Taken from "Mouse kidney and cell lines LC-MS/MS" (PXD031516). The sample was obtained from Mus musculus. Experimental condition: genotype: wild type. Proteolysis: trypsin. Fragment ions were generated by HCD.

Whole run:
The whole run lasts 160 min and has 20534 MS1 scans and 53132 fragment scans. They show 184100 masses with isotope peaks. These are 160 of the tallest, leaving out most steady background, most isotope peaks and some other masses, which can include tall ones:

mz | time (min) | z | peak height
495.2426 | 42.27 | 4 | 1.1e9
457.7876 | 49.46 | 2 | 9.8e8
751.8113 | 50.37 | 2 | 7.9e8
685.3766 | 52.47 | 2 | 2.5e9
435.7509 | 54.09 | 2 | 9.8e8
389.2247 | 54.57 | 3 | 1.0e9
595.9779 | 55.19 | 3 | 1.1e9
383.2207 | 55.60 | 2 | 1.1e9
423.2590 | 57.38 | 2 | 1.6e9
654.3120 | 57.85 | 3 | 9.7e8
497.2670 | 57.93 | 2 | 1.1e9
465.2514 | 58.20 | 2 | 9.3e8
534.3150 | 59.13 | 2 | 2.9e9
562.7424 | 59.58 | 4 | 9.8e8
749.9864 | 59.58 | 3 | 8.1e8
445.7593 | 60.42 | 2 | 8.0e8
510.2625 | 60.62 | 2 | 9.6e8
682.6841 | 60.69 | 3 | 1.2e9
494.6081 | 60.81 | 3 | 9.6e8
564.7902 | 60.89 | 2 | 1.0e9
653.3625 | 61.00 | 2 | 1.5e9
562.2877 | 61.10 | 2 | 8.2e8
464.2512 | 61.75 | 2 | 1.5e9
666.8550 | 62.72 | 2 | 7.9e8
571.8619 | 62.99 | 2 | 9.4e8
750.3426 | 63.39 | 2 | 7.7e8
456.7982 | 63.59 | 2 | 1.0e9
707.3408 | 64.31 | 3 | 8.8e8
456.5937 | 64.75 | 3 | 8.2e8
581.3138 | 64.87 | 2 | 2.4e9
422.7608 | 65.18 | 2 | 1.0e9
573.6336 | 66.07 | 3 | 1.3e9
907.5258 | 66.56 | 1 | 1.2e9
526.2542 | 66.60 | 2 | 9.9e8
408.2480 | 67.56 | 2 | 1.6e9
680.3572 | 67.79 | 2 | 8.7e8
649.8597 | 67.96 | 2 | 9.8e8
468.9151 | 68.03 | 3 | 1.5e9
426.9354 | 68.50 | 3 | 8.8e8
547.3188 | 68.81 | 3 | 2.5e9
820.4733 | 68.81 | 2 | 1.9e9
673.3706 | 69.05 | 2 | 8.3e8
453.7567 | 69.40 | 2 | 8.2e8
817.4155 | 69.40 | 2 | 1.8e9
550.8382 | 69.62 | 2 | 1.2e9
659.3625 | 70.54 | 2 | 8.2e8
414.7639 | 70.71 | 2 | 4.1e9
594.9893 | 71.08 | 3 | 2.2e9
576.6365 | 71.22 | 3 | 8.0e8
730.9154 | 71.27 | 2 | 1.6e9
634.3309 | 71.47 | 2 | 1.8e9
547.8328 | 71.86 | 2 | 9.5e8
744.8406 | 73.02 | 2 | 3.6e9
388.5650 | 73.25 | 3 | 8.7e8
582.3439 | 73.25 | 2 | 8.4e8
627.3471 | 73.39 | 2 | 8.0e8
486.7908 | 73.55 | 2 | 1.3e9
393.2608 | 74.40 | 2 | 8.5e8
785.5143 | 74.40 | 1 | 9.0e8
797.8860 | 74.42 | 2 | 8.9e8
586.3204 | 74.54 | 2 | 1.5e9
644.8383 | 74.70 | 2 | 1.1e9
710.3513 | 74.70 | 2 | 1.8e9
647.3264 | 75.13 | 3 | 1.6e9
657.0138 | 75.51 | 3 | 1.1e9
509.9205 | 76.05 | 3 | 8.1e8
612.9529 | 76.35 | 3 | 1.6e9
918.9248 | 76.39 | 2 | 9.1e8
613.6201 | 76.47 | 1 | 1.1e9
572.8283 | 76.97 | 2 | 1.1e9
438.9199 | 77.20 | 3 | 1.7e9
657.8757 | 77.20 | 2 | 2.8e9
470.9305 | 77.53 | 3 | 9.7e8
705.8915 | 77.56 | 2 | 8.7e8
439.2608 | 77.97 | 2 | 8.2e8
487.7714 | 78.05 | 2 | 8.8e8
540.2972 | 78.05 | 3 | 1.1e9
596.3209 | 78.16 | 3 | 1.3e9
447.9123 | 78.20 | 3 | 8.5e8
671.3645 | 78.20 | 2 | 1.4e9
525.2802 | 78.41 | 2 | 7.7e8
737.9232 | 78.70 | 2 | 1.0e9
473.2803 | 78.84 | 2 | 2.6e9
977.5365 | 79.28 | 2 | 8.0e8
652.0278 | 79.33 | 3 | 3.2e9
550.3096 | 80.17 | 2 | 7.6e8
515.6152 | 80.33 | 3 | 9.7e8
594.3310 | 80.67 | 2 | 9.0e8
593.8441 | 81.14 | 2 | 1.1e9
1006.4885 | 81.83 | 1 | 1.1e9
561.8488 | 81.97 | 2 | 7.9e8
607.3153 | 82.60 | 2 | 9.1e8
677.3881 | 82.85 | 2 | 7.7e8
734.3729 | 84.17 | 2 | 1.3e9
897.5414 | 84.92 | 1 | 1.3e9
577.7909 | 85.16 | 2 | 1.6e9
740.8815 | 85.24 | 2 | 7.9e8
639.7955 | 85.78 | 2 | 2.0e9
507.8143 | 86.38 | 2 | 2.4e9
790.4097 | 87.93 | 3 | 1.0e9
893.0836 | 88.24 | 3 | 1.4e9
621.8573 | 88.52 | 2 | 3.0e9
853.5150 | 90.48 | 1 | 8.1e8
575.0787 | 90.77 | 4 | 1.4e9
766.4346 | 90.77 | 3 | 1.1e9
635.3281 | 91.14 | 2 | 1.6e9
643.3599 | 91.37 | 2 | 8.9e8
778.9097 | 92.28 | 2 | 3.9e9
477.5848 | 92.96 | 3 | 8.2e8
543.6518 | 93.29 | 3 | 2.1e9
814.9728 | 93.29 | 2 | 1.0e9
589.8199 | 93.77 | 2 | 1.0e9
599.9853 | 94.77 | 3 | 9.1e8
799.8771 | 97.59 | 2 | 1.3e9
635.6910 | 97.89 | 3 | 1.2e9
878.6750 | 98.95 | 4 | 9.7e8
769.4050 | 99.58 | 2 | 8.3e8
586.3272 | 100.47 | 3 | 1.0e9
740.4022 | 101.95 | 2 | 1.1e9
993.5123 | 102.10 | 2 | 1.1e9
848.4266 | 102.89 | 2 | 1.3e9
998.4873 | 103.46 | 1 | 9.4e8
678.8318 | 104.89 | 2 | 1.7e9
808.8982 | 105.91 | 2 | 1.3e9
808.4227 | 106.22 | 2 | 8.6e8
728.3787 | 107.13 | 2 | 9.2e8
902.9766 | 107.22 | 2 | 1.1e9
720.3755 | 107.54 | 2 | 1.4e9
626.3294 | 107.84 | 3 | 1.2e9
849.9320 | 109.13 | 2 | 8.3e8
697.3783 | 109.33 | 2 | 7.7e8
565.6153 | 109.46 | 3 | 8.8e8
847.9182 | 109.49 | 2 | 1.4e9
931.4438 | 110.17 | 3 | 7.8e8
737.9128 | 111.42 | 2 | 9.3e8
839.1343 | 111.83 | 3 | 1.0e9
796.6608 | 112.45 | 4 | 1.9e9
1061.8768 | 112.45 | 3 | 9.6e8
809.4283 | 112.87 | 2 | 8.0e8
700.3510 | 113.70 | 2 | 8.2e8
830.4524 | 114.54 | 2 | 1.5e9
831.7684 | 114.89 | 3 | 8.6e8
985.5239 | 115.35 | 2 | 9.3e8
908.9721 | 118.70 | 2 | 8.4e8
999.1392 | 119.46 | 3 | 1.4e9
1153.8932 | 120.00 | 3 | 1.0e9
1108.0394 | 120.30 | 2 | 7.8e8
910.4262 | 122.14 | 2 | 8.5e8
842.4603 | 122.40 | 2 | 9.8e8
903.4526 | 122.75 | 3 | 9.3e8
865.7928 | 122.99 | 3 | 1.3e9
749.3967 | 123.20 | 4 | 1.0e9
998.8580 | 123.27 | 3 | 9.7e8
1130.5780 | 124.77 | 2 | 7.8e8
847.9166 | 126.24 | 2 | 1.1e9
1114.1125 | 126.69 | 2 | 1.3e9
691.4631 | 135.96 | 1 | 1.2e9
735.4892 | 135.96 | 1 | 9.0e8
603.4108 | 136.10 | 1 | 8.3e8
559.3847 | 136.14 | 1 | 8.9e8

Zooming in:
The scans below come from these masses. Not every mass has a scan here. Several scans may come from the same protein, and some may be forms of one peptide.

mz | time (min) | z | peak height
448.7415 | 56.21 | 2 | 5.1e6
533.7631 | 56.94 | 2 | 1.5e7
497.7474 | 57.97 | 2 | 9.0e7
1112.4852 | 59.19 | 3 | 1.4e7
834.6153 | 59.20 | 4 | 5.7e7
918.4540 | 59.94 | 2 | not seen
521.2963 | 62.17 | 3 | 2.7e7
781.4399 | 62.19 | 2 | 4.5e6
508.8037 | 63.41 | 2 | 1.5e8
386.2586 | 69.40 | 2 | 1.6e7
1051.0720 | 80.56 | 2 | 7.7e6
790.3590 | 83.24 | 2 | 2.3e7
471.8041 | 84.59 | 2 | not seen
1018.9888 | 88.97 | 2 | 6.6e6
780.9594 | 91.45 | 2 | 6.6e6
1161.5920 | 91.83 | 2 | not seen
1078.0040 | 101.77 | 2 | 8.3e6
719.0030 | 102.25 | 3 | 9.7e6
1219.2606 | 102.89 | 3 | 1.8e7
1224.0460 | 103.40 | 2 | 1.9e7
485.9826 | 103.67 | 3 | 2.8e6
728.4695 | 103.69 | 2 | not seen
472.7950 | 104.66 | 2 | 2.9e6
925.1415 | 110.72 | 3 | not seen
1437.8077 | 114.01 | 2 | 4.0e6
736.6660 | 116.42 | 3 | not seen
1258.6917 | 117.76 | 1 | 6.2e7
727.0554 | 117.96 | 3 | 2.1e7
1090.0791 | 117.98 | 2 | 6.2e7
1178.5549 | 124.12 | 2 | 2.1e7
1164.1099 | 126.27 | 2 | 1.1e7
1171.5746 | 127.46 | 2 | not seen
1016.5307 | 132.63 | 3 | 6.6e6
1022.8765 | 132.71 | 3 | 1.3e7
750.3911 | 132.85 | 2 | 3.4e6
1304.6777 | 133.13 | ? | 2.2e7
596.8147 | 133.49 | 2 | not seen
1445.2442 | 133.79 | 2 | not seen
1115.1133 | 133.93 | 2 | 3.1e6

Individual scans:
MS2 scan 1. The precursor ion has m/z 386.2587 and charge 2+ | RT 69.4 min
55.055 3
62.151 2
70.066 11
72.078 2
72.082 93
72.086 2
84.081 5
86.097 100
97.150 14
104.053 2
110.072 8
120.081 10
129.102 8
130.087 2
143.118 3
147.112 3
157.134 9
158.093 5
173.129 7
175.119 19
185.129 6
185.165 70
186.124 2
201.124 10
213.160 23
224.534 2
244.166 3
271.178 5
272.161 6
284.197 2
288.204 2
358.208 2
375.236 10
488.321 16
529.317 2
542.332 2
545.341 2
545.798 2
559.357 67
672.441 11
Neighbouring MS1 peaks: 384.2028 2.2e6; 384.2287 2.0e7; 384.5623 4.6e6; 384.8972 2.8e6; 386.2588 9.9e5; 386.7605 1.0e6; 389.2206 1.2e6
Ion assignments: 86.097 imm. L/I, 72.082 imm. V, 185.165 a2, 559.357 y5, 213.160 b2, 175.119 y1, 488.321 y4, 672.441 y6, 201.124 int. LS, 375.236 y3, 157.134 int. LA-CO, 173.129 int. LS-CO, 185.129 int. LA, 272.161 int. ALS, 271.178 y2-NH3, 158.093 y1-NH3, 358.208 y3-NH3, 288.204 y2, 284.197 b3, 542.332 y5-NH3
Candidate peptides:
1) VLALSLR 99%
From: Protein RRP5 homolog (Pdcd11, Q6NS46) (or a close relative)

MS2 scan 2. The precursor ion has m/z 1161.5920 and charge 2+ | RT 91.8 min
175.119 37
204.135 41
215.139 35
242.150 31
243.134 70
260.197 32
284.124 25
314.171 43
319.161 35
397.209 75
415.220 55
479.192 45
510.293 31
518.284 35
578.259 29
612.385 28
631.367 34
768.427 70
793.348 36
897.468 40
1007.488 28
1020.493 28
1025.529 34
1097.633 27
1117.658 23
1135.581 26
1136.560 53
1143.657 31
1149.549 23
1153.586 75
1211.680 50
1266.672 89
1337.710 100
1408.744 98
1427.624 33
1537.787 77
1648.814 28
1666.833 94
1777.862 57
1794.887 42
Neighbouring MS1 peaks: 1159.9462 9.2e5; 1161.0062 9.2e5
Ion assignments: 1337.710 y11, 1408.744 y12, 1666.833 y14, 1266.672 y10, 1537.787 y13, 1153.586 y9, 397.209 b4-H2O, 243.134 b2, 768.427 y6, 1777.862 y15-NH3, 415.220 b4, 1136.560 y9-NH3, 314.171 b3, 1794.887 y15, 897.468 y7, 215.139 a2, 518.284 y4, 631.367 y5, 1025.529 y8, 260.197 y2, 242.150 int. LQ, 510.293 b5-H2O, 1648.814 y14-H2O, 1135.581 y9-H2O
Candidate peptides:
1) LEATLQEEAAIQQEHLEELK 99%
From: Mitochondrial proton/calcium exchanger protein (Letm1, Q9Z2I0)

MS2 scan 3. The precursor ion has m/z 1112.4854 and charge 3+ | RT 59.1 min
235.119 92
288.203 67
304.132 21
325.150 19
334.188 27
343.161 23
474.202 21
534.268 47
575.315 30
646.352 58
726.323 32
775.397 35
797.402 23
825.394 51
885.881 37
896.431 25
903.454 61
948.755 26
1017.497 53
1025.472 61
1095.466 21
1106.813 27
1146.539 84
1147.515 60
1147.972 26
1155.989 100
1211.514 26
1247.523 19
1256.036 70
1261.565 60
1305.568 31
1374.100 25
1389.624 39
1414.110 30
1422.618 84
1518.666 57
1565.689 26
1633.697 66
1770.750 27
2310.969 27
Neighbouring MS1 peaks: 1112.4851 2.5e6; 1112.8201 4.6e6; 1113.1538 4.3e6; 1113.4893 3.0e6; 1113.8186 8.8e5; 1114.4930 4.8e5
Ion assignments: 1155.989 y21^2+, 235.119 int. PH, 1146.539 y11, 1422.618 y26^2+, 1256.036 y23^2+, 288.203 y2, 1633.697 y15, 903.454 y9, 1025.472 b10, 1261.565 y12, 646.352 y6, 1518.666 y14, 1017.497 y10, 825.394 b8, 534.268 int. PHVAE, 1389.624 y13, 885.881 y16^2+, 775.397 y7, 726.323 b7, 1305.568 y24^2+, 1414.110 y26-NH3^2+, 575.315 y5, 1106.813 p-NH3^3+, 334.188 int. PHV, 1770.750 y16, 2310.969 y21, 1211.514 y22-H2O^2+, 1565.689 b15, 1374.100 y25^2+, 896.431 b9, 797.402 a8, 304.132 b3, 1095.466 b20^2+, 474.202 b5-H2O, 1247.523 y23-NH3^2+
Candidate peptides:
1) TAMSTPHVAEPAENEHDEQDENGAEASAELR 99%
From: Moesin (Msn, P26041)

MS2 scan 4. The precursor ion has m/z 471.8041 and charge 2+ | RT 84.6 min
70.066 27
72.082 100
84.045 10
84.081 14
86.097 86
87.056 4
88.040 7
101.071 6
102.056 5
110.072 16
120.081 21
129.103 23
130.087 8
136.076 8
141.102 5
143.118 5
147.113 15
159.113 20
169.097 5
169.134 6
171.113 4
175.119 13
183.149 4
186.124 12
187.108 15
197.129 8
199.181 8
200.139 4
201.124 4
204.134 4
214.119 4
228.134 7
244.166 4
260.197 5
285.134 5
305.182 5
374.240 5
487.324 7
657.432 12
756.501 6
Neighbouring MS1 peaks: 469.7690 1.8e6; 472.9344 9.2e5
Ion assignments: 72.082 imm. V, 86.097 imm. L/I, 129.103 y1-H2O, 159.113 a2, 147.113 y1, 187.108 b2, 84.081 imm. K-NH3, 657.432 y6, 130.087 y1-NH3, 228.134 int. LN, 487.324 y4, 756.501 y7, 260.197 y2, 169.097 b2-H2O, 374.240 y3, 143.118 int. GI-CO, 244.166 y4^2+, 87.056 imm. N, 200.139 int. LN-CO, 171.113 int. GI
Candidate peptides:
1) VSVGILNIK 99%
From: Centrosomal protein of 76 kDa (Cep76, Q0VEJ0)

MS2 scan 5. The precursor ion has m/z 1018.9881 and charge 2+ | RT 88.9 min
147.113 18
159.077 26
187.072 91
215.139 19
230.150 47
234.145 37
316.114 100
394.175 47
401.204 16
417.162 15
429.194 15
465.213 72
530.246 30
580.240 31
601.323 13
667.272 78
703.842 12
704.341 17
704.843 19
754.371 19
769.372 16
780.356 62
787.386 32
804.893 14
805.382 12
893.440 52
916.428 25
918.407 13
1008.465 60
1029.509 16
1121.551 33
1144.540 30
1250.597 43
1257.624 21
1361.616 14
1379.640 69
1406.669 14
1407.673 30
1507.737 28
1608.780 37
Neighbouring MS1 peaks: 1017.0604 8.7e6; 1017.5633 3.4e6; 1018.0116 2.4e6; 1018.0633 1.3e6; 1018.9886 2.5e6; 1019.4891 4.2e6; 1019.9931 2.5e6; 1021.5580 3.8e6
Ion assignments: 316.114 b3, 187.072 b2, 667.272 y6, 465.213 y4, 1379.640 y12, 780.356 y7, 1008.465 y9, 893.440 y8, 394.175 y3, 230.150 int. TK, 1250.597 y11, 1608.780 y14, 234.145 y2, 1121.551 y10, 787.386 b7, 580.240 y5, 530.246 b5, 1144.540 b10, 1507.737 y13, 159.077 a2, 916.428 b8, 1257.624 b11, 754.371 y13^2+, 215.139 int. IT, 147.113 y1, 769.372 b7-H2O, 1029.509 b9, 401.204 a4, 429.194 b4, 1361.616 y12-H2O, 804.893 y14^2+
Candidate peptides:
1) GEEITKEEIDILSDAC[Carbamidomethyl]SK 99%
From: Mitochondrial proton/calcium exchanger protein (Letm1, Q9Z2I0)

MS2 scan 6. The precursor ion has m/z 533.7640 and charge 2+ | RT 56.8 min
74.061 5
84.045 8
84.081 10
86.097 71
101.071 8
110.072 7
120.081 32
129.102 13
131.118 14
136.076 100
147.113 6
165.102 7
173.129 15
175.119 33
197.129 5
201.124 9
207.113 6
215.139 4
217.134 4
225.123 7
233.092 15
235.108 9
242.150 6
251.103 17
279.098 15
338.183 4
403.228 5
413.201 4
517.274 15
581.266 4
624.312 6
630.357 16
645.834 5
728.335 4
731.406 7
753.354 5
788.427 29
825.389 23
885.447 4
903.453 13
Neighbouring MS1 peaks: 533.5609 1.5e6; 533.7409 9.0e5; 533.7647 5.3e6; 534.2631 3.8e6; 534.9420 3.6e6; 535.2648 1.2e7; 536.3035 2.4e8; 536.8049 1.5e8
Ion assignments: 136.076 imm. Y, 86.097 imm. L/I, 175.119 y1, 788.427 y7, 251.103 a2, 630.357 y5, 279.098 b2, 517.274 y4, 903.453 y8, 731.406 y6, 197.129 int. TL-H2O, 74.061 imm. T, 403.228 y3, 885.447 y8-H2O, 215.139 int. TL
Candidate peptides:
1) YN[Deamidated]GTLNLDR 99%
From: Fatty acid synthase (Fasn, P19096)

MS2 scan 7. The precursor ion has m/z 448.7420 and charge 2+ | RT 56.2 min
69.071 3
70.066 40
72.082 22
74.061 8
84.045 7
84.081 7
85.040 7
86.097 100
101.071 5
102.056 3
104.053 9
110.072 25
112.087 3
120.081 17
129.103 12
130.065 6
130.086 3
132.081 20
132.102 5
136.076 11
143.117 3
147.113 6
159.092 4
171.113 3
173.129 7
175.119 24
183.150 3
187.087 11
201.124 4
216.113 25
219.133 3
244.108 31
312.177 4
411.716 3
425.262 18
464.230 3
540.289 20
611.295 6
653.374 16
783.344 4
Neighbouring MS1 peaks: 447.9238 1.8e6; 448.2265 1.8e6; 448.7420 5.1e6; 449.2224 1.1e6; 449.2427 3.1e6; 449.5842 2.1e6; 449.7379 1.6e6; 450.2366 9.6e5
Ion assignments: 86.097 imm. L/I, 244.108 b2, 216.113 a2, 110.072 imm. H, 175.119 y1, 540.289 y4, 425.262 y3, 653.374 y5, 312.177 y2, 159.092 imm. W, 112.087 imm. R-NH3, 411.716 y6-NH3^2+
Candidate peptides:
1) GWIDLHR 99%
From: Core-binding factor subunit beta (Cbfb, Q08024)

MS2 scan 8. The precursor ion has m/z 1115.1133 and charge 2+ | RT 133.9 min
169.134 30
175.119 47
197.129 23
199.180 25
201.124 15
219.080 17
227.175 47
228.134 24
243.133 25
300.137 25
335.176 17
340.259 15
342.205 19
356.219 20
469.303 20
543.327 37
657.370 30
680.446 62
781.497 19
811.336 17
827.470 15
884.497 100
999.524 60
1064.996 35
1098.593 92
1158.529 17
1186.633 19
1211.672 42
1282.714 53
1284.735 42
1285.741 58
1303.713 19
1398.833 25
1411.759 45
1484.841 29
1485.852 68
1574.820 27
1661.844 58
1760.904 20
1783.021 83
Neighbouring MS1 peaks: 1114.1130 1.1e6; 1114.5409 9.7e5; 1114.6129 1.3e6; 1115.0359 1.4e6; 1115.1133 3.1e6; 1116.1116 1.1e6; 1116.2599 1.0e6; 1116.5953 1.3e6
Ion assignments: 884.497 y9, 1098.593 y11, 999.524 y10, 1661.844 y16, 1282.714 y13, 175.119 y1, 227.175 b2, 1411.759 y14, 1211.672 y12, 543.327 y5, 657.370 y6, 1574.820 y15, 199.180 a2, 243.133 int. LE, 228.134 int. IN, 469.303 b4, 356.219 int. LLE, 342.205 int. LEV, 340.259 b3, 201.124 int. SL, 827.470 y8
Candidate peptides:
1) LLLEVSYEAIVDGGINPASLR 99%
From: Fatty acid synthase (Fasn, P19096)

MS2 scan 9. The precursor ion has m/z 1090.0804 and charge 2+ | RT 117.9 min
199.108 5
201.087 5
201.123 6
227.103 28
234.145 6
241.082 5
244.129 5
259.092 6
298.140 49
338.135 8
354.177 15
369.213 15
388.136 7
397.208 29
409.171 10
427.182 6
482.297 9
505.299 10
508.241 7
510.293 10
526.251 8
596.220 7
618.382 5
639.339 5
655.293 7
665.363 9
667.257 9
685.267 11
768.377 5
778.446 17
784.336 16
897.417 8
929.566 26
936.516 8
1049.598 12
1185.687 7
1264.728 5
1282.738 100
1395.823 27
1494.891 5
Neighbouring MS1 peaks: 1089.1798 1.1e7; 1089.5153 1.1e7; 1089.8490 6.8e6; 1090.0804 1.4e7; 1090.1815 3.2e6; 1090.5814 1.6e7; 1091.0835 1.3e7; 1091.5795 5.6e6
Ion assignments: 1282.738 y13, 298.140 int. PEA, 397.208 int. PEAV, 227.103 int. EP, 1395.823 y14, 929.566 y9, 784.336 b7, 354.177 int. PGAQ, 685.267 b6, 505.299 y5, 510.293 int. PEAVL, 667.257 b6-H2O, 897.417 b8, 596.220 b5-H2O, 1185.687 y12, 388.136 b3, 259.092 b2, 201.123 int. IS, 234.145 y2, 427.182 int. EPEA, 241.082 b2-H2O, 1494.891 y15, 199.108 int. PT, 201.087 int. EA, 618.382 y6, 1264.728 y13-H2O
Candidate peptides:
1) EEEPEAVLPGAQPTLISAISK 99%
From: Fatty acid synthase (Fasn, P19096)

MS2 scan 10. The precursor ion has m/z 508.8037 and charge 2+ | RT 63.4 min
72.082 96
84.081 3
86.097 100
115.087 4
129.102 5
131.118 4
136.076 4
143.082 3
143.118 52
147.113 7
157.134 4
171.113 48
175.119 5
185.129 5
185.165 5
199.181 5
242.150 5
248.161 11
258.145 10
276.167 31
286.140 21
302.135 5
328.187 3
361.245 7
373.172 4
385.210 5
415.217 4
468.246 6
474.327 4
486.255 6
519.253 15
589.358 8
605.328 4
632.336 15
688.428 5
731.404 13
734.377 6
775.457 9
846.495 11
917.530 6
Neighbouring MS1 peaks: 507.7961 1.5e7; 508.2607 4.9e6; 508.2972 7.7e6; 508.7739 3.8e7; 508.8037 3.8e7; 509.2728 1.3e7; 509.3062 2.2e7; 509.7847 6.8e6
Ion assignments: 86.097 imm. L/I, 72.082 imm. V, 143.118 a2, 171.113 b2, 846.495 y8, 248.161 y2, 258.145 int. ASV, 775.457 y7, 589.358 y5, 361.245 y3, 147.113 y1, 917.530 y9, 242.150 b3, 302.135 int. SVD, 129.102 y1-H2O, 688.428 y6, 373.172 int. ASVD, 415.217 int. SVDL, 474.327 y4, 115.087 int. AA-CO, 143.082 int. AA, 84.081 imm. K-NH3, 328.187 int. VDL
Candidate peptides:
1) VAASVDLITK 99%
From: Fatty acid synthase (Fasn, P19096)

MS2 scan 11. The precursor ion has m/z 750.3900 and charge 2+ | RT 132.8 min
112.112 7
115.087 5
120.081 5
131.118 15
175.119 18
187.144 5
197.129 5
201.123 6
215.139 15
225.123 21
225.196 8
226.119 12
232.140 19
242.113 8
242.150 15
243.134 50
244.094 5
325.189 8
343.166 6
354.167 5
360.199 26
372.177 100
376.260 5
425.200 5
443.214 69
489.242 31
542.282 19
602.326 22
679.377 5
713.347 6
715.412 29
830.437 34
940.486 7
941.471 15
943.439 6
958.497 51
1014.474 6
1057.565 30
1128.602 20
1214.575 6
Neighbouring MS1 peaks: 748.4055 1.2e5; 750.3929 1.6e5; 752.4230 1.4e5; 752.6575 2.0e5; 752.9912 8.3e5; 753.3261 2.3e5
Ion assignments: 372.177 b3, 443.214 b4, 958.497 y8, 243.134 b2, 830.437 y7, 489.242 y4, 1057.565 y9, 715.412 y6, 360.199 y3, 602.326 y5, 225.123 b2-H2O, 1128.602 y10, 542.282 b5, 232.140 y2, 175.119 y1, 215.139 a2, 941.471 y8-NH3, 940.486 y8-H2O, 354.167 b3-H2O, 425.200 b4-H2O, 244.094 int. QD
Candidate peptides:
1) [Formyl]-TLEAVQDLLEQGR 90%
From: Fatty acid synthase (Fasn, P19096)

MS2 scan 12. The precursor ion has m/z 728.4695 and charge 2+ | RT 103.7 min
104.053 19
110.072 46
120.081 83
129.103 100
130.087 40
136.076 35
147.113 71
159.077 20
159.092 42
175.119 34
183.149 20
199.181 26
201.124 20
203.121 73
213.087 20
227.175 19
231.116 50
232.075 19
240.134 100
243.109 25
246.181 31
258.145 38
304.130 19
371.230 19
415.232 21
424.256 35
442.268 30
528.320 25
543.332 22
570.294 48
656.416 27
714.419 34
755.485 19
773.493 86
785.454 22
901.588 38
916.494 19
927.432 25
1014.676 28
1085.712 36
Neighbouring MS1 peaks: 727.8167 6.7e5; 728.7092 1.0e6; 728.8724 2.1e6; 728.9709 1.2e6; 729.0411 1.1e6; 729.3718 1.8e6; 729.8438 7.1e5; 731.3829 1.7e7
Ion assignments: 129.103 y1-H2O, 240.134 b3-H2O, 773.493 y7, 120.081 imm. F, 147.113 y1, 130.087 y1-NH3, 258.145 b3, 901.588 y8, 1085.712 y10, 424.256 b5-H2O, 246.181 y2, 442.268 b5, 1014.676 y9, 199.181 int. IL-CO, 528.320 int. PFGIL, 415.232 int. PFGI, 201.124 int. TV, 159.077 b2, 371.230 b4, 227.175 int. IL
Candidate peptides:
1) GTVLAIKPFGILVK 99%
From: Protein RRP5 homolog (Pdcd11, Q6NS46)

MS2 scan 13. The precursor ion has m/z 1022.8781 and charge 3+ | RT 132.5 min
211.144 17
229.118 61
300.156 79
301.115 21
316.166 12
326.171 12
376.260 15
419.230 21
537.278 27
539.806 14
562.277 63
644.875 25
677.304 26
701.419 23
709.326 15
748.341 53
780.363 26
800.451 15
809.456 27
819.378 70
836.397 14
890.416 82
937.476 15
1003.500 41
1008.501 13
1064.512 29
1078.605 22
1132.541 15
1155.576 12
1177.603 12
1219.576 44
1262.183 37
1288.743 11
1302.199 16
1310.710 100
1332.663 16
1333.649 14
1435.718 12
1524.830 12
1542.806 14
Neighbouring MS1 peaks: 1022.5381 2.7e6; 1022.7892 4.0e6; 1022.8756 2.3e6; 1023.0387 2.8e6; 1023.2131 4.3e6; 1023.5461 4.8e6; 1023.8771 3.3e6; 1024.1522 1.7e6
Ion assignments: 1310.710 y24^2+, 890.416 y8, 300.156 b3, 819.378 y7, 562.277 y4, 229.118 b2, 748.341 y6, 1219.576 y11, 1003.500 y9, 1262.183 y23^2+, 677.304 y5, 301.115 int. ADN, 211.144 int. LP, 1332.663 y12, 1302.199 y24-NH3^2+, 1132.541 y10, 1542.806 y14, 1524.830 b14, 316.166 int. AFP
Candidate peptides:
1) LDAFPPELFRPGALPLLSELAAADNC[Carbamidomethyl]LR 99%
From: Leucine-rich repeat-containing protein 47 (Lrrc47, Q505F5)

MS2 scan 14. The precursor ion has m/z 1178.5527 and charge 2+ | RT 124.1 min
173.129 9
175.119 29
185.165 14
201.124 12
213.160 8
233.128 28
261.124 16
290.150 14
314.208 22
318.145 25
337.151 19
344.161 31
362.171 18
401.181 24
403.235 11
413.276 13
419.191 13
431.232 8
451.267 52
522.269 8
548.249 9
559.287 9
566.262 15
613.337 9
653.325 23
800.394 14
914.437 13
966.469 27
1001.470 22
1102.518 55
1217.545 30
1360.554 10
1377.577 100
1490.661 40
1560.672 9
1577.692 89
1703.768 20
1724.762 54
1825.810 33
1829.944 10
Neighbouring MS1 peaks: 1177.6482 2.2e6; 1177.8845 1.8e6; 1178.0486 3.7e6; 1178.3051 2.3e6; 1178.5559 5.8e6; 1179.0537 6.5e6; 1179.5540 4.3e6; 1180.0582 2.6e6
Ion assignments: 1377.577 y11, 1577.692 y13, 1102.518 y9, 1724.762 y14, 451.267 y3, 1490.661 y12, 1825.810 y15, 344.161 int. PYT-H2O, 1217.545 y10, 175.119 y1, 233.128 int. PY-CO, 318.145 int. GPY, 653.325 y5, 1001.470 y8, 362.171 int. PYT, 261.124 int. PY, 185.165 a2, 800.394 y6, 419.191 int. GPYT, 914.437 y7, 201.124 int. SI, 1360.554 y11-NH3, 1560.672 y13-NH3, 173.129 int. SI-CO, 613.337 b6-H2O, 431.232 int. LGPY, 213.160 b2
Candidate peptides:
1) VLGPYTFSIC[Carbamidomethyl]DTSNFSDYIR via the M+1 peak 90%

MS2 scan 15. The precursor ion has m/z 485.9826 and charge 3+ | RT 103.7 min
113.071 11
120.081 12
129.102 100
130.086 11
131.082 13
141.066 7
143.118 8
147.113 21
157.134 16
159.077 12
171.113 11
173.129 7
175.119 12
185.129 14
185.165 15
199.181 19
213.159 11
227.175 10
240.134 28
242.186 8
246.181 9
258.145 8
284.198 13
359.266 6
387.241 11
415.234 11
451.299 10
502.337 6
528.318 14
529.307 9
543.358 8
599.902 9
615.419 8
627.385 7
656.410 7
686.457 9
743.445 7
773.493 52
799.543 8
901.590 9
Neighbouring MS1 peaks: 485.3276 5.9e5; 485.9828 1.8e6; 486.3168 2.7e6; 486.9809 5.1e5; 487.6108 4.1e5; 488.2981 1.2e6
Same neutral mass as scan 12, in a different charge state and at about the same time. The peaks in common include scan 12's b2, b3, y1, y2, y7 and y8.
Ion assignments: 129.102 y1-H2O, 773.493 y7, 240.134 b3-H2O, 147.113 y1, 528.318 int. PFGIL, 284.198 int. VLA, 131.082 a2, 159.077 b2, 120.081 imm. F, 130.086 y1-NH3, 415.234 int. PFGI, 451.299 y8^2+, 599.902 y11^2+, 901.590 y8, 246.181 y2, 258.145 b3, 543.358 y10^2+, 627.385 int. PFGILV, 141.066 b2-H2O, 359.266 y3
Candidate peptides:
1) GTVLAIKPFGILVK 99%
From: Protein RRP5 homolog (Pdcd11, Q6NS46)

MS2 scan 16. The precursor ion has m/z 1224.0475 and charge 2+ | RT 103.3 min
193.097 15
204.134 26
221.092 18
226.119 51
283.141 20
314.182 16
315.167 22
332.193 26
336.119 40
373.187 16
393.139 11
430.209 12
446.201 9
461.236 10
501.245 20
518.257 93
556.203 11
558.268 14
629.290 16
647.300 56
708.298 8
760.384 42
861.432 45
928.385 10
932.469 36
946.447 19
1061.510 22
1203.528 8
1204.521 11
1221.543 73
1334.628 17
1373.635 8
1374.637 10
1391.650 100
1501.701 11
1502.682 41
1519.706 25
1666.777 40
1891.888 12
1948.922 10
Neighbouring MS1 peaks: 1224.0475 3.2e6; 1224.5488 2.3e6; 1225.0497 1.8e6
Ion assignments: 1391.650 y13, 518.257 y5, 1221.543 y11, 647.300 y6, 226.119 int. PQ, 861.432 y8, 760.384 y7, 1502.682 y14-NH3, 1666.777 y15, 336.119 b3, 932.469 y9, 332.193 y3, 204.134 y2, 1519.706 y14, 1061.510 y10, 315.167 y3-NH3, 501.245 int. PQFQ, 283.141 int. GPQ, 946.447 y17^2+, 221.092 b2, 1334.628 y12, 629.290 y6-H2O, 373.187 int. PQF, 314.182 y3-H2O, 193.097 a2, 558.268 int. PQFQG, 1891.888 y17, 430.209 int. GPQF, 1501.701 y14-H2O, 1204.521 y11-NH3, 556.203 b5, 928.385 b8, 1948.922 y18, 1374.637 y13-H2O isotope, 461.236 y4, 446.201 int. YGPQ, 1373.635 y13-H2O, 1203.528 y11-H2O
Candidate peptides:
1) GYDYGPQFQGIC[Carbamidomethyl]EATLEGEQGK 99%
From: Fatty acid synthase (Fasn, P19096)

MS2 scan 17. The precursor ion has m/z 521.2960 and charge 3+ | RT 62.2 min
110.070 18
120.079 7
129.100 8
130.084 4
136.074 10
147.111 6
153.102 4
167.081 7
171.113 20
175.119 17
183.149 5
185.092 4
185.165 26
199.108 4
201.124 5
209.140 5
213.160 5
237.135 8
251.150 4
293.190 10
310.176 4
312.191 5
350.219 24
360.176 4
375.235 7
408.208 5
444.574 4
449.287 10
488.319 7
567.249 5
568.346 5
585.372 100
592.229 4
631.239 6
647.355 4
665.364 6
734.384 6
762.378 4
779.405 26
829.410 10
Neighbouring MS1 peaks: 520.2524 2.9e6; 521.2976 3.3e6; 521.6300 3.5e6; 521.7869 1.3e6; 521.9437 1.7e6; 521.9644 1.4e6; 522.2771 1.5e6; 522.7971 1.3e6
Ion assignments: 585.372 y5, 779.405 b7, 185.165 a2, 350.219 b3, 171.113 int. PT-CO, 110.070 imm. H, 175.119 y1, 293.190 y5^2+, 449.287 b4, 237.135 int. HV, 488.319 y4, 375.235 y3, 665.364 b6, 213.160 b2, 568.346 y5-NH3, 209.140 int. HV-CO, 312.191 int. TPL, 201.124 int. TV, 251.150 int. LH, 762.378 b7-NH3, 647.355 b6-H2O, 199.108 int. PT
Candidate peptides:
1) VLHVSENPTPLTVR 99%
From: Leucine-rich repeat-containing protein 47 (Lrrc47, Q505F5)

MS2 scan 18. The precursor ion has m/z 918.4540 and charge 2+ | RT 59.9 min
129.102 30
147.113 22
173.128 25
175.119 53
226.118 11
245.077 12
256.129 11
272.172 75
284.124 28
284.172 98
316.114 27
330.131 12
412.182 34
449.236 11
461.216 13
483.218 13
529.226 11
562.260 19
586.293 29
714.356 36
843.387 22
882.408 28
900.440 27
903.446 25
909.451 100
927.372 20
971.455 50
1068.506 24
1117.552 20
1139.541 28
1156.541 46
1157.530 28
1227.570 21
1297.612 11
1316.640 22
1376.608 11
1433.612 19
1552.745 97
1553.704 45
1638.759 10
Ion assignments: 909.451 p-H2O^2+, 284.172 b2, 1552.745 y18, 175.119 y1, 586.293 b12-NH3^2+, 882.408 y10, 1139.541 y13, 1068.506 y12, 1316.640 b14, 1117.552 b11, 256.129 int. PAS, 1297.612 y15
Candidate peptides:
1) [Formyl]-VRPASSAASVYAGAGGSGSR 35%
From: Keratin, type I cytoskeletal 18 (Krt18, P05784) (or a close relative), if the peptide is right

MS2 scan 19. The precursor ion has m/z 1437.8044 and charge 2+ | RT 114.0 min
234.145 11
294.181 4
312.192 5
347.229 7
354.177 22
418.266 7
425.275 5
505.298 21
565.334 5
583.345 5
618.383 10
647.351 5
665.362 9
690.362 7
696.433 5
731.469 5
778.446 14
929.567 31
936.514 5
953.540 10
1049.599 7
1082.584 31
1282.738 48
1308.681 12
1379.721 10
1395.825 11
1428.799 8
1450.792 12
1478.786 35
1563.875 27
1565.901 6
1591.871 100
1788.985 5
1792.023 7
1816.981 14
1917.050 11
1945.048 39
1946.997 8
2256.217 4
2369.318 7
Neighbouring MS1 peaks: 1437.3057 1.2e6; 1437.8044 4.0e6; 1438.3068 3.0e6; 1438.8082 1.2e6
Ion assignments: 1591.871 b14, 1282.738 y13, 1945.048 b18, 1478.786 b13, 1082.584 b9, 929.567 y9, 1563.875 a14, 354.177 int. PGAQ, 505.298 y5, 1816.981 b17, 1308.681 b11, 1450.792 a13, 1395.825 y14, 1917.050 a18, 234.145 y2, 1379.721 b12, 953.540 b8, 618.383 y6, 1428.799 p-NH3^2+, 347.229 y3, 2369.318 b22, 418.266 y4, 1792.023 y18, 936.514 b8-NH3, 312.192 int. PTL, 425.275 int. PTLI, 583.345 int. PTLISA, 731.469 y7, 1788.985 a17, 294.181 int. PTL-H2O, 2256.217 b21
Candidate peptides:
1) VLVQVREEEPEAVLPGAQPTLISAISK via the M+1 peak 99%
From: Fatty acid synthase (Fasn, P19096)

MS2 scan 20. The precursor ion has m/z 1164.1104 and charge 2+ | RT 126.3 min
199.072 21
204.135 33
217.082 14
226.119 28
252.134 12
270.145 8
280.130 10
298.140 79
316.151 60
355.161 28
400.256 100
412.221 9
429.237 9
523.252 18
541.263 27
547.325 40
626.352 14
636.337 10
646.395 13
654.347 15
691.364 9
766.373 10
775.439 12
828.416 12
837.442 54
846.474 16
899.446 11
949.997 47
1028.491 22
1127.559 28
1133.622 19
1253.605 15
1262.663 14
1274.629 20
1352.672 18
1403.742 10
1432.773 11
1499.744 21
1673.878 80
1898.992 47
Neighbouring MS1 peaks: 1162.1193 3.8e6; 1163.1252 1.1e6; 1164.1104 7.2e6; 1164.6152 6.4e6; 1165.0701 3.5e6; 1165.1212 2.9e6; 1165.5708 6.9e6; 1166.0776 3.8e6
Ion assignments: 400.256 y4, 1673.878 y17, 298.140 b3-H2O, 316.151 b3, 837.442 y17^2+, 949.997 y20^2+, 1898.992 y20, 547.325 y5, 204.135 y2, 226.119 int. PGA, 541.263 int. PGSGLE, 199.072 b2-H2O, 1133.622 y11, 846.474 y8, 654.347 b7, 217.082 b2, 1262.663 y12, 626.352 a7, 646.395 y6, 775.439 y7, 1432.773 y14, 636.337 b7-H2O, 429.237 b4, 412.221 int. PGSGL
Candidate peptides:
1) ESVLPGAPGSGLESSLAEVFPVGK 99%
From: Fructose-2,6-bisphosphatase TIGAR (Tigar, Q8BZA9)

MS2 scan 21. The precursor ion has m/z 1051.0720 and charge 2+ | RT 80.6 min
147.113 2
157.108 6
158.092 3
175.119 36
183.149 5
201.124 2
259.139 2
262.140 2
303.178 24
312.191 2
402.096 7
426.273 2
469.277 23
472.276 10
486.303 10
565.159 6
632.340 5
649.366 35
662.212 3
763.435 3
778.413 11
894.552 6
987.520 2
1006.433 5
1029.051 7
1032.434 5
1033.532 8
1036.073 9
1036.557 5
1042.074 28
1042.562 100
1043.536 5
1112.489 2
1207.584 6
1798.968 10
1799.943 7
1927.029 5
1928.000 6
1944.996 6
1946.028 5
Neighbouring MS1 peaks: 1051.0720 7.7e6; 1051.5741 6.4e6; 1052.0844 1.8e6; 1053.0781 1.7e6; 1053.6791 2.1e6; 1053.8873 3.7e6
Ion assignments: 1042.562 p-NH3^2+, 175.119 y1, 1042.074 p-H2O^2+, 303.178 y3, 1798.968 b17, 1799.943 y18-NH3, 894.552 b8, 157.108 y1-H2O, 1928.000 y19-NH3, 1207.584 y12, 632.340 y6, 1927.029 b19, 158.092 y1-NH3, 201.124 int. SL
Candidate peptides:
1) RQGIQVLVSTSNVSSLEGAR 60%
From: Fatty acid synthase (Fasn, P19096), if the peptide is right

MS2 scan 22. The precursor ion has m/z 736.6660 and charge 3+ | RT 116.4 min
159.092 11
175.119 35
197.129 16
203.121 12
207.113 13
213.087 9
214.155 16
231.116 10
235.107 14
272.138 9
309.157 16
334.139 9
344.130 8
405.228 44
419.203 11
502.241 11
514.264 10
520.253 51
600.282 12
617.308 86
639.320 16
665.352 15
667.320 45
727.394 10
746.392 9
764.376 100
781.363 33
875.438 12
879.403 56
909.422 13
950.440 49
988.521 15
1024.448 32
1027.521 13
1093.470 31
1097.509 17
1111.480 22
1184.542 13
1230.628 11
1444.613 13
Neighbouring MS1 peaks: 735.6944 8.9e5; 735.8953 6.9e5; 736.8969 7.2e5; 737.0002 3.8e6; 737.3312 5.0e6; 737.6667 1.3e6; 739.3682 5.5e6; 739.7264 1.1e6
Ion assignments: 764.376 y6, 617.308 y5, 879.403 y7, 520.253 b4, 950.440 y8, 667.320 b5, 405.228 y3, 175.119 y1, 781.363 b6, 1024.448 b8, 1093.470 b9-H2O, 1111.480 b9, 1097.509 y9, 309.157 y5^2+, 235.107 int. SF, 1184.542 y10, 207.113 int. SF-CO, 909.422 b7, 1444.613 b12, 203.121 int. MV-CO, 600.282 y5-NH3, 502.241 b4-H2O, 419.203 b3, 231.116 int. MV, 213.087 int. PD, 272.138 b2, 334.139 int. FAD, 344.130 int. PDM
Candidate peptides:
1) RDFTFNQDSFADFPDMVR 99%
From: Lysosomal alpha-glucosidase (Gaa, P70699)

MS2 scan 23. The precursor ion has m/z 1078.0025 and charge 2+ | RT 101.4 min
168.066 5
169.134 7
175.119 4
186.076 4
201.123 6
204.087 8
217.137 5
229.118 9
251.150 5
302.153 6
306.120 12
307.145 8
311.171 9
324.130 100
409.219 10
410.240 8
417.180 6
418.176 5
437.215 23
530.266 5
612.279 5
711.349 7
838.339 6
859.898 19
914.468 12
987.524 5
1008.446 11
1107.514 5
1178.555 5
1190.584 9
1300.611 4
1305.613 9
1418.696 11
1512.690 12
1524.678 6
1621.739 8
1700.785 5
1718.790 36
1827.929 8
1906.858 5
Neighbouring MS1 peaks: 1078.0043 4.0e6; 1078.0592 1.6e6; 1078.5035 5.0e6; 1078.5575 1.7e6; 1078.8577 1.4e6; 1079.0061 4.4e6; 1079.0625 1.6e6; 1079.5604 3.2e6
Ion assignments: 324.130 b3, 1718.790 y16, 437.215 b4, 859.898 y16^2+, 306.120 b3-H2O, 1008.446 y8, 409.219 a4, 1621.739 y15, 307.145 y2, 201.123 int. LS, 838.339 y6, 1524.678 y14, 251.150 int. HL, 1107.514 y9, 1700.785 y16-H2O, 1178.555 y10, 418.176 y3-H2O
Candidate peptides:
1) DAHLPPGSMAAVGLSWEEC[Carbamidomethyl]K 90%
From: Fatty acid synthase (Fasn, P19096)

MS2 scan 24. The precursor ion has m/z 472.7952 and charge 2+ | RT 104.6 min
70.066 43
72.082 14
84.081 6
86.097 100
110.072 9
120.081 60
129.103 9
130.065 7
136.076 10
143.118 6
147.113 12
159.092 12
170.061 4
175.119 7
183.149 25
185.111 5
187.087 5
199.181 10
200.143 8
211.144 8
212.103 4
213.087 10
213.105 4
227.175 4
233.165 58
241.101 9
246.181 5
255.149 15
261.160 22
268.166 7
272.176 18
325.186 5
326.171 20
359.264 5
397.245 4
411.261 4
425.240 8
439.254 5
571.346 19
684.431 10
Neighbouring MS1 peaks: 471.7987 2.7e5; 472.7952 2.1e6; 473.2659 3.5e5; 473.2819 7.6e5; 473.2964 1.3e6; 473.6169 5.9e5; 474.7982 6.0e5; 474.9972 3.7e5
Ion assignments: 86.097 imm. L/I, 120.081 imm. F, 233.165 a2, 70.066 imm. P, 183.149 int. IP-CO, 261.160 b2, 326.171 int. IPD, 571.346 y5, 72.082 imm. V, 147.113 y1, 684.431 y6, 199.181 int. II-CO, 213.087 int. PD, 129.103 y1-H2O, 211.144 int. IP, 425.240 int. PDIV, 84.081 imm. K-NH3, 246.181 y2, 439.254 int. IIPD, 359.264 y3, 227.175 int. II
Candidate peptides:
1) FIIPDIVK 98%
From: L-lactate dehydrogenase A chain (Ldha, P06151) (or a close relative)

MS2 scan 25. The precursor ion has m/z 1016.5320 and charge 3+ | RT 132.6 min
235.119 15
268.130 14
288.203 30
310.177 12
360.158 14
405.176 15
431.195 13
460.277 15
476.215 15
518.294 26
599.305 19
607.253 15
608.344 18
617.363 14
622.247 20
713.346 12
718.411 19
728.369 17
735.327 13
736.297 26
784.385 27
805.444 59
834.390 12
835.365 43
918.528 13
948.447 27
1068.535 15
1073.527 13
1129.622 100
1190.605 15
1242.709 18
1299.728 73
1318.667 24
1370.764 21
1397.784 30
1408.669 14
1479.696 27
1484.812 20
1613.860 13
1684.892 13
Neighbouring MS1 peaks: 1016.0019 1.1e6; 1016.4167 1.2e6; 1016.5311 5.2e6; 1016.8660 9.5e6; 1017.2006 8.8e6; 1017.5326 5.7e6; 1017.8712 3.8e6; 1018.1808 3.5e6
Ion assignments: 1397.784 y13, 460.277 y4, 1408.669 b12
Candidate peptides:
1) ISSC[Carbamidomethyl]MEVLDLFLNQPHAVLSSFVLAEK 60%
From: Fatty acid synthase (Fasn, P19096), if the peptide is right

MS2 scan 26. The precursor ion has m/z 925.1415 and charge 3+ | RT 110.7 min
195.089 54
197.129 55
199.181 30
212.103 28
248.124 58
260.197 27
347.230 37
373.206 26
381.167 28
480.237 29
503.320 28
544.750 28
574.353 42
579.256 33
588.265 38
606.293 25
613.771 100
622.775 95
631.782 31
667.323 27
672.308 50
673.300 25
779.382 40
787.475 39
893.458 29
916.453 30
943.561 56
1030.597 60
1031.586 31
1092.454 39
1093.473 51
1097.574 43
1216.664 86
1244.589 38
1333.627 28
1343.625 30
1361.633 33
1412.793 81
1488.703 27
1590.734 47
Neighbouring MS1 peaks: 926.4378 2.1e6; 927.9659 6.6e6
Ion assignments: 622.775 b12-H2O^2+, 1216.664 y12, 1412.793 y14, 1030.597 y11, 943.561 y10, 197.129 int. VP, 195.089 b2, 672.308 b13-H2O^2+, 574.353 y6, 779.382 b7, 787.475 y8, 588.265 b11^2+, 347.230 y3, 579.256 b11-H2O^2+, 1361.633 b13, 631.782 b12^2+, 1343.625 b13-H2O, 916.453 b8, 480.237 b4, 381.167 b3, 503.320 y5, 1333.627 a13, 544.750 b10^2+, 260.197 y2
Candidate peptides:
1) HGWVLGEHGDSSVPVWSGVNVAGVSLK 99%
From: L-lactate dehydrogenase A chain (Ldha, P06151)

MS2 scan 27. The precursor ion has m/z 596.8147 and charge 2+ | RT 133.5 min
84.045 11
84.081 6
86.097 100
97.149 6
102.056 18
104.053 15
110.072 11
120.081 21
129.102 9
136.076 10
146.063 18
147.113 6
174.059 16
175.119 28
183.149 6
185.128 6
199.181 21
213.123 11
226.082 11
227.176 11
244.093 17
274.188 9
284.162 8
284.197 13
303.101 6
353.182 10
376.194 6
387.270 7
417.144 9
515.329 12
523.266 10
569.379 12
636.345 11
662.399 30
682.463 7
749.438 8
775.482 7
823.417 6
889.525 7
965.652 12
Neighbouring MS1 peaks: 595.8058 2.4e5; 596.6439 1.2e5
Ion assignments: 86.097 imm. L/I, 175.119 y1, 120.081 imm. F, 636.345 y6, 213.123 b2, 523.266 y5, 284.162 b3, 749.438 y7, 376.194 y4, 185.128 a2
Candidate peptides:
1) [Formyl]-AIAC[Carbamidomethyl]LLFGGSR 85%
From: DNA replication licensing factor MCM5 (Mcm5, P49718)

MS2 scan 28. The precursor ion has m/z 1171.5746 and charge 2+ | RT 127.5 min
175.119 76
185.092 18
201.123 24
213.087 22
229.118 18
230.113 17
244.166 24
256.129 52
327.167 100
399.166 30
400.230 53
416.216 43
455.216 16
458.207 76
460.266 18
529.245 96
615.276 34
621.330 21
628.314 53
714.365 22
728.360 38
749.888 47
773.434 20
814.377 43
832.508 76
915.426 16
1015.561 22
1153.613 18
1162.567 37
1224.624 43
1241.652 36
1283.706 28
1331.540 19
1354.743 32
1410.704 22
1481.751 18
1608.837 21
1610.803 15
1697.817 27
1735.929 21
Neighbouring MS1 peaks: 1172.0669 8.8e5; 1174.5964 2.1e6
Ion assignments: 327.167 b4, 529.245 b6, 175.119 y1, 458.207 b5, 628.314 b7, 256.129 b3, 749.888 y12^2+, 1224.624 y10-NH3, 1162.567 p-H2O^2+, 1241.652 y10, 1697.817 y14-NH3, 1015.561 y8, 714.365 y11^2+, 1410.704 y11-NH3, 621.330 y10^2+, 773.434 y6, 1481.751 y12-NH3, 185.092 b2, 460.266 y3, 915.426 b10, 1610.803 y13-NH3
Candidate peptides:
1) [Acetyl]-AAAAMAVSEAWPELELAERER 99%
From: Leucine-rich repeat-containing protein 47 (Lrrc47, Q505F5)

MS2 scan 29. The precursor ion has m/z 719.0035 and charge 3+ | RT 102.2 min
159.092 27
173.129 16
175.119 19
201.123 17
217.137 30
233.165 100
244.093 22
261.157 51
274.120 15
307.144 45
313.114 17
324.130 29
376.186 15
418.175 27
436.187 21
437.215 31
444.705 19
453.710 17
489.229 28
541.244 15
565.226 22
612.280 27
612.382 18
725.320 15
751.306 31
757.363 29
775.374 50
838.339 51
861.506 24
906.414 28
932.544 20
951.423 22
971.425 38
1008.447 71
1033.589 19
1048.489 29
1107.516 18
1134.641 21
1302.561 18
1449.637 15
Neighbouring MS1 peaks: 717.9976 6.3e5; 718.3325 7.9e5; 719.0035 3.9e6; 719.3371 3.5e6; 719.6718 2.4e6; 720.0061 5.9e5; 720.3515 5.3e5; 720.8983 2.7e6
The same neutral mass as scan 23, in a different charge state. Shared peaks include scan 23's b3, b4, y2, y6, y8 and y9.
Ion assignments: 1008.447 y8, 838.339 y6, 775.374 b8, 307.144 y2, 751.306 y5, 437.215 b4, 324.130 b3, 1048.489 b11, 757.363 b8-H2O, 489.229 b10^2+, 906.414 b9, 418.175 y3-H2O, 159.092 imm. W, 565.226 y4, 951.423 y7, 436.187 y3, 444.705 b9-H2O^2+, 1107.516 y9, 453.710 b9^2+, 201.123 int. LS, 173.129 int. LS-CO, 541.244 int. PPGSMA, 274.120 int. SW
Candidate peptides:
1) DAHLPPGSMAAVGLSWEEC[Carbamidomethyl]K 99%
From: Fatty acid synthase (Fasn, P19096)

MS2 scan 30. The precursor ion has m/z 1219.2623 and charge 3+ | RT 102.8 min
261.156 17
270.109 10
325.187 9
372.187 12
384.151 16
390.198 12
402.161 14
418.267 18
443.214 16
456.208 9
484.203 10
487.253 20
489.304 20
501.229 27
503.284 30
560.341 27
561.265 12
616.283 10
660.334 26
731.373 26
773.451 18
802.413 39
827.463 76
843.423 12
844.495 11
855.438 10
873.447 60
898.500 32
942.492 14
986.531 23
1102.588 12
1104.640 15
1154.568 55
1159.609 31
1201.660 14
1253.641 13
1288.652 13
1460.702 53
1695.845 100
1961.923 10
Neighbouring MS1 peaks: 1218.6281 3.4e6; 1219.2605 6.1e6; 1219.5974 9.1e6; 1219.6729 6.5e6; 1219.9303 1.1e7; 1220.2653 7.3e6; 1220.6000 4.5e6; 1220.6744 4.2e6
Ion assignments: none made
Candidate peptides: unidentified

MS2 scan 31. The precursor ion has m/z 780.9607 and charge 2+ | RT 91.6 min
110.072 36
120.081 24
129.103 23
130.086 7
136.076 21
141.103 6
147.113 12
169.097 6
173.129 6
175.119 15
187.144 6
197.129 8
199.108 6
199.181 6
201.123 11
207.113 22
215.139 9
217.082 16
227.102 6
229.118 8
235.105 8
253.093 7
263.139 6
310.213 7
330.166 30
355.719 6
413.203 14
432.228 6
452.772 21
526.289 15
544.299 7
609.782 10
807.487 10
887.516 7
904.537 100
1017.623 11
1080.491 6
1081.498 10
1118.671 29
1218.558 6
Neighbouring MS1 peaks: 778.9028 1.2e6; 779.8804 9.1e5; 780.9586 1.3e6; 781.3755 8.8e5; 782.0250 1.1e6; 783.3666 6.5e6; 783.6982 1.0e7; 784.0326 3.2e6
Ion assignments: 904.537 y8, 110.072 imm. H, 330.166 b3, 1118.671 y10, 452.772 y8^2+, 217.082 b2, 175.119 y1, 526.289 b5-H2O, 1017.623 y9, 201.123 int. VT, 807.487 y7, 215.139 int. IT, 197.129 int. IT-H2O, 229.118 int. DL, 544.299 b5, 887.516 y8-NH3, 173.129 int. VT-CO, 187.144 int. IT-CO
Candidate peptides:
1) TDLITLPPHVTVVR 99%
From: Leucine-rich repeat-containing protein 47 (Lrrc47, Q505F5)

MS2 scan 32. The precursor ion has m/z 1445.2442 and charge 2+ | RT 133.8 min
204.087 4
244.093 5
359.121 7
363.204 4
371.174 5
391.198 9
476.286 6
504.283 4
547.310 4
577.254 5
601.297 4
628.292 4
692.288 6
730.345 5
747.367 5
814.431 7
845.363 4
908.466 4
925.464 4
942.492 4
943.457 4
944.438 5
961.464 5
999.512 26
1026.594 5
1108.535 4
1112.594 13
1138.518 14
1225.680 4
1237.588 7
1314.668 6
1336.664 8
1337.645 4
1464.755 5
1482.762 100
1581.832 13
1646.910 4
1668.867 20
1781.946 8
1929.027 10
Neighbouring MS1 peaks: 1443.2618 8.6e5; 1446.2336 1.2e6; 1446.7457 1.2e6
Ion assignments: 1482.762 y14, 999.512 y10, 1668.867 y16, 1112.594 y11, 1581.832 y15, 1929.027 y18, 391.198 b4, 1781.946 y17, 814.431 y8, 359.121 int. NED, 476.286 a5, 730.345 b7-NH3, 244.093 int. NE, 371.174 int. PC[Carbamidomethyl]I, 1464.755 y14-H2O, 944.438 b9-NH3, 961.464 b9, 747.367 b7, 943.457 b9-H2O, 1225.680 y12, 925.464 y9-NH3, 547.310 y5, 504.283 b5, 601.297 b6-NH3, 1108.535 b10, 845.363 b8-NH3, 942.492 y9, 363.204 a4
Candidate peptides:
1) GLYGINEDVFLSVPC[Carbamidomethyl]ILGQN[Ammonia-loss]GISDVVK 65%
2) GLYGINEDVFLSVPC[Carbamidomethyl]ILGQ[Ammonia-loss]NGISDVVK 10%
The peaks do not settle the modification site.
From: L-lactate dehydrogenase A chain (Ldha, P06151), if the peptide is right

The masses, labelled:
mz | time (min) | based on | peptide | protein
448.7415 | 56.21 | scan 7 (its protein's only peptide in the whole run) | GWIDLHR | Cbfb (rests on one peptide)
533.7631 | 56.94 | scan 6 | YN[Deamidated]GTLNLDR | Fasn
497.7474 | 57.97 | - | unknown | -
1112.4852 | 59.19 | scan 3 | TAMSTPHVAEPAENEHDEQDENGAEASAELR | Msn
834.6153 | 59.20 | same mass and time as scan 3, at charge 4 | TAMSTPHVAEPAENEHDEQDENGAEASAELR | Msn
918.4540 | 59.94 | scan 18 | [Formyl]-VRPASSAASVYAGAGGSGSR (only a guess) | Krt18 (or a close relative), if the peptide is right
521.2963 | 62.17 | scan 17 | VLHVSENPTPLTVR | Lrrc47
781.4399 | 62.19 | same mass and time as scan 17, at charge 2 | VLHVSENPTPLTVR | Lrrc47
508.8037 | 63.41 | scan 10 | VAASVDLITK | Fasn
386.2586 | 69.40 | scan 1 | VLALSLR | Pdcd11 (or a close relative)
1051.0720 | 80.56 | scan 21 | RQGIQVLVSTSNVSSLEGAR (uncertain) | Fasn, if the peptide is right
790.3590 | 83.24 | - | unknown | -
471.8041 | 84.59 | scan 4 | VSVGILNIK | Cep76
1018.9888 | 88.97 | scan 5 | GEEITKEEIDILSDAC[Carbamidomethyl]SK | Letm1
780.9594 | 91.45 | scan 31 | TDLITLPPHVTVVR | Lrrc47
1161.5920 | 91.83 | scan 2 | LEATLQEEAAIQQEHLEELK | Letm1
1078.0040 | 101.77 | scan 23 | DAHLPPGSMAAVGLSWEEC[Carbamidomethyl]K | Fasn
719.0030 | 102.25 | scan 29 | DAHLPPGSMAAVGLSWEEC[Carbamidomethyl]K | Fasn
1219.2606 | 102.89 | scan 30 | unknown | -
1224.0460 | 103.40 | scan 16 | GYDYGPQFQGIC[Carbamidomethyl]EATLEGEQGK | Fasn
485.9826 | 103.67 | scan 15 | GTVLAIKPFGILVK | Pdcd11
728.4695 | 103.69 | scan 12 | GTVLAIKPFGILVK | Pdcd11
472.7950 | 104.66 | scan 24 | FIIPDIVK | Ldha (or a close relative)
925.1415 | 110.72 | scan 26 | HGWVLGEHGDSSVPVWSGVNVAGVSLK | Ldha
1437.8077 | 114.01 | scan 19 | VLVQVREEEPEAVLPGAQPTLISAISK via the M+1 peak | Fasn
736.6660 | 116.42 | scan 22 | RDFTFNQDSFADFPDMVR | Gaa
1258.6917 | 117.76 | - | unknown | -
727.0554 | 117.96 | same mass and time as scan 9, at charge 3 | EEEPEAVLPGAQPTLISAISK | Fasn
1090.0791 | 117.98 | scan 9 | EEEPEAVLPGAQPTLISAISK | Fasn
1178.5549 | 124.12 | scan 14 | VLGPYTFSIC[Carbamidomethyl]DTSNFSDYIR via the M+1 peak | -
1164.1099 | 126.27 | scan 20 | ESVLPGAPGSGLESSLAEVFPVGK | Tigar
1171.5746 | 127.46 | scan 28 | [Acetyl]-AAAAMAVSEAWPELELAERER | Lrrc47
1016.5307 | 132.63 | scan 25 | ISSC[Carbamidomethyl]MEVLDLFLNQPHAVLSSFVLAEK (uncertain) | Fasn, if the peptide is right
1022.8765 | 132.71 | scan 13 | LDAFPPELFRPGALPLLSELAAADNC[Carbamidomethyl]LR | Lrrc47
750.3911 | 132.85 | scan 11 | [Formyl]-TLEAVQDLLEQGR | Fasn
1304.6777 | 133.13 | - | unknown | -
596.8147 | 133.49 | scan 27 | [Formyl]-AIAC[Carbamidomethyl]LLFGGSR | Mcm5
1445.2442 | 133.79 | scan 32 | GLYGINEDVFLSVPC[Carbamidomethyl]ILGQN[Ammonia-loss]GISDVVK (uncertain) | Ldha, if the peptide is right
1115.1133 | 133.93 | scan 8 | LLLEVSYEAIVDGGINPASLR | Fasn

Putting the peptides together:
- Scans 1, 12 and 15: 2 peptides of Protein RRP5 homolog (Pdcd11, Q6NS46). These scans cover residues 458-471 and 1303-1309 of its 1862 residues. 1 of the peptides could also come from a close relative.
- Scans 2 and 5: 2 peptides of Mitochondrial proton/calcium exchanger protein (Letm1, Q9Z2I0). These scans cover residues 465-484 and 536-553 of its 738 residues.
- Scans 6, 8, 9, 10, 11, 16, 19, 23 and 29: 8 peptides of Fatty acid synthase (Fasn, P19096). These scans cover residues 81-101, 430-442, 612-631, 999-1020, 1845-1871, 1989-1997 and 2390-2399 of its 2504 residues. Scans 21 and 25 may belong here too.
- Scans 13, 17, 28 and 31: 4 peptides of Leucine-rich repeat-containing protein 47 (Lrrc47, Q505F5). These scans cover residues 2-22, 167-194, 310-323 and 568-581 of its 581 residues.
- Scans 24 and 26: 2 peptides of L-lactate dehydrogenase A chain (Ldha, P06151). These scans cover residues 119-126 and 186-212 of its 332 residues. 1 of the peptides could also come from a close relative. Scan 32 may belong here too.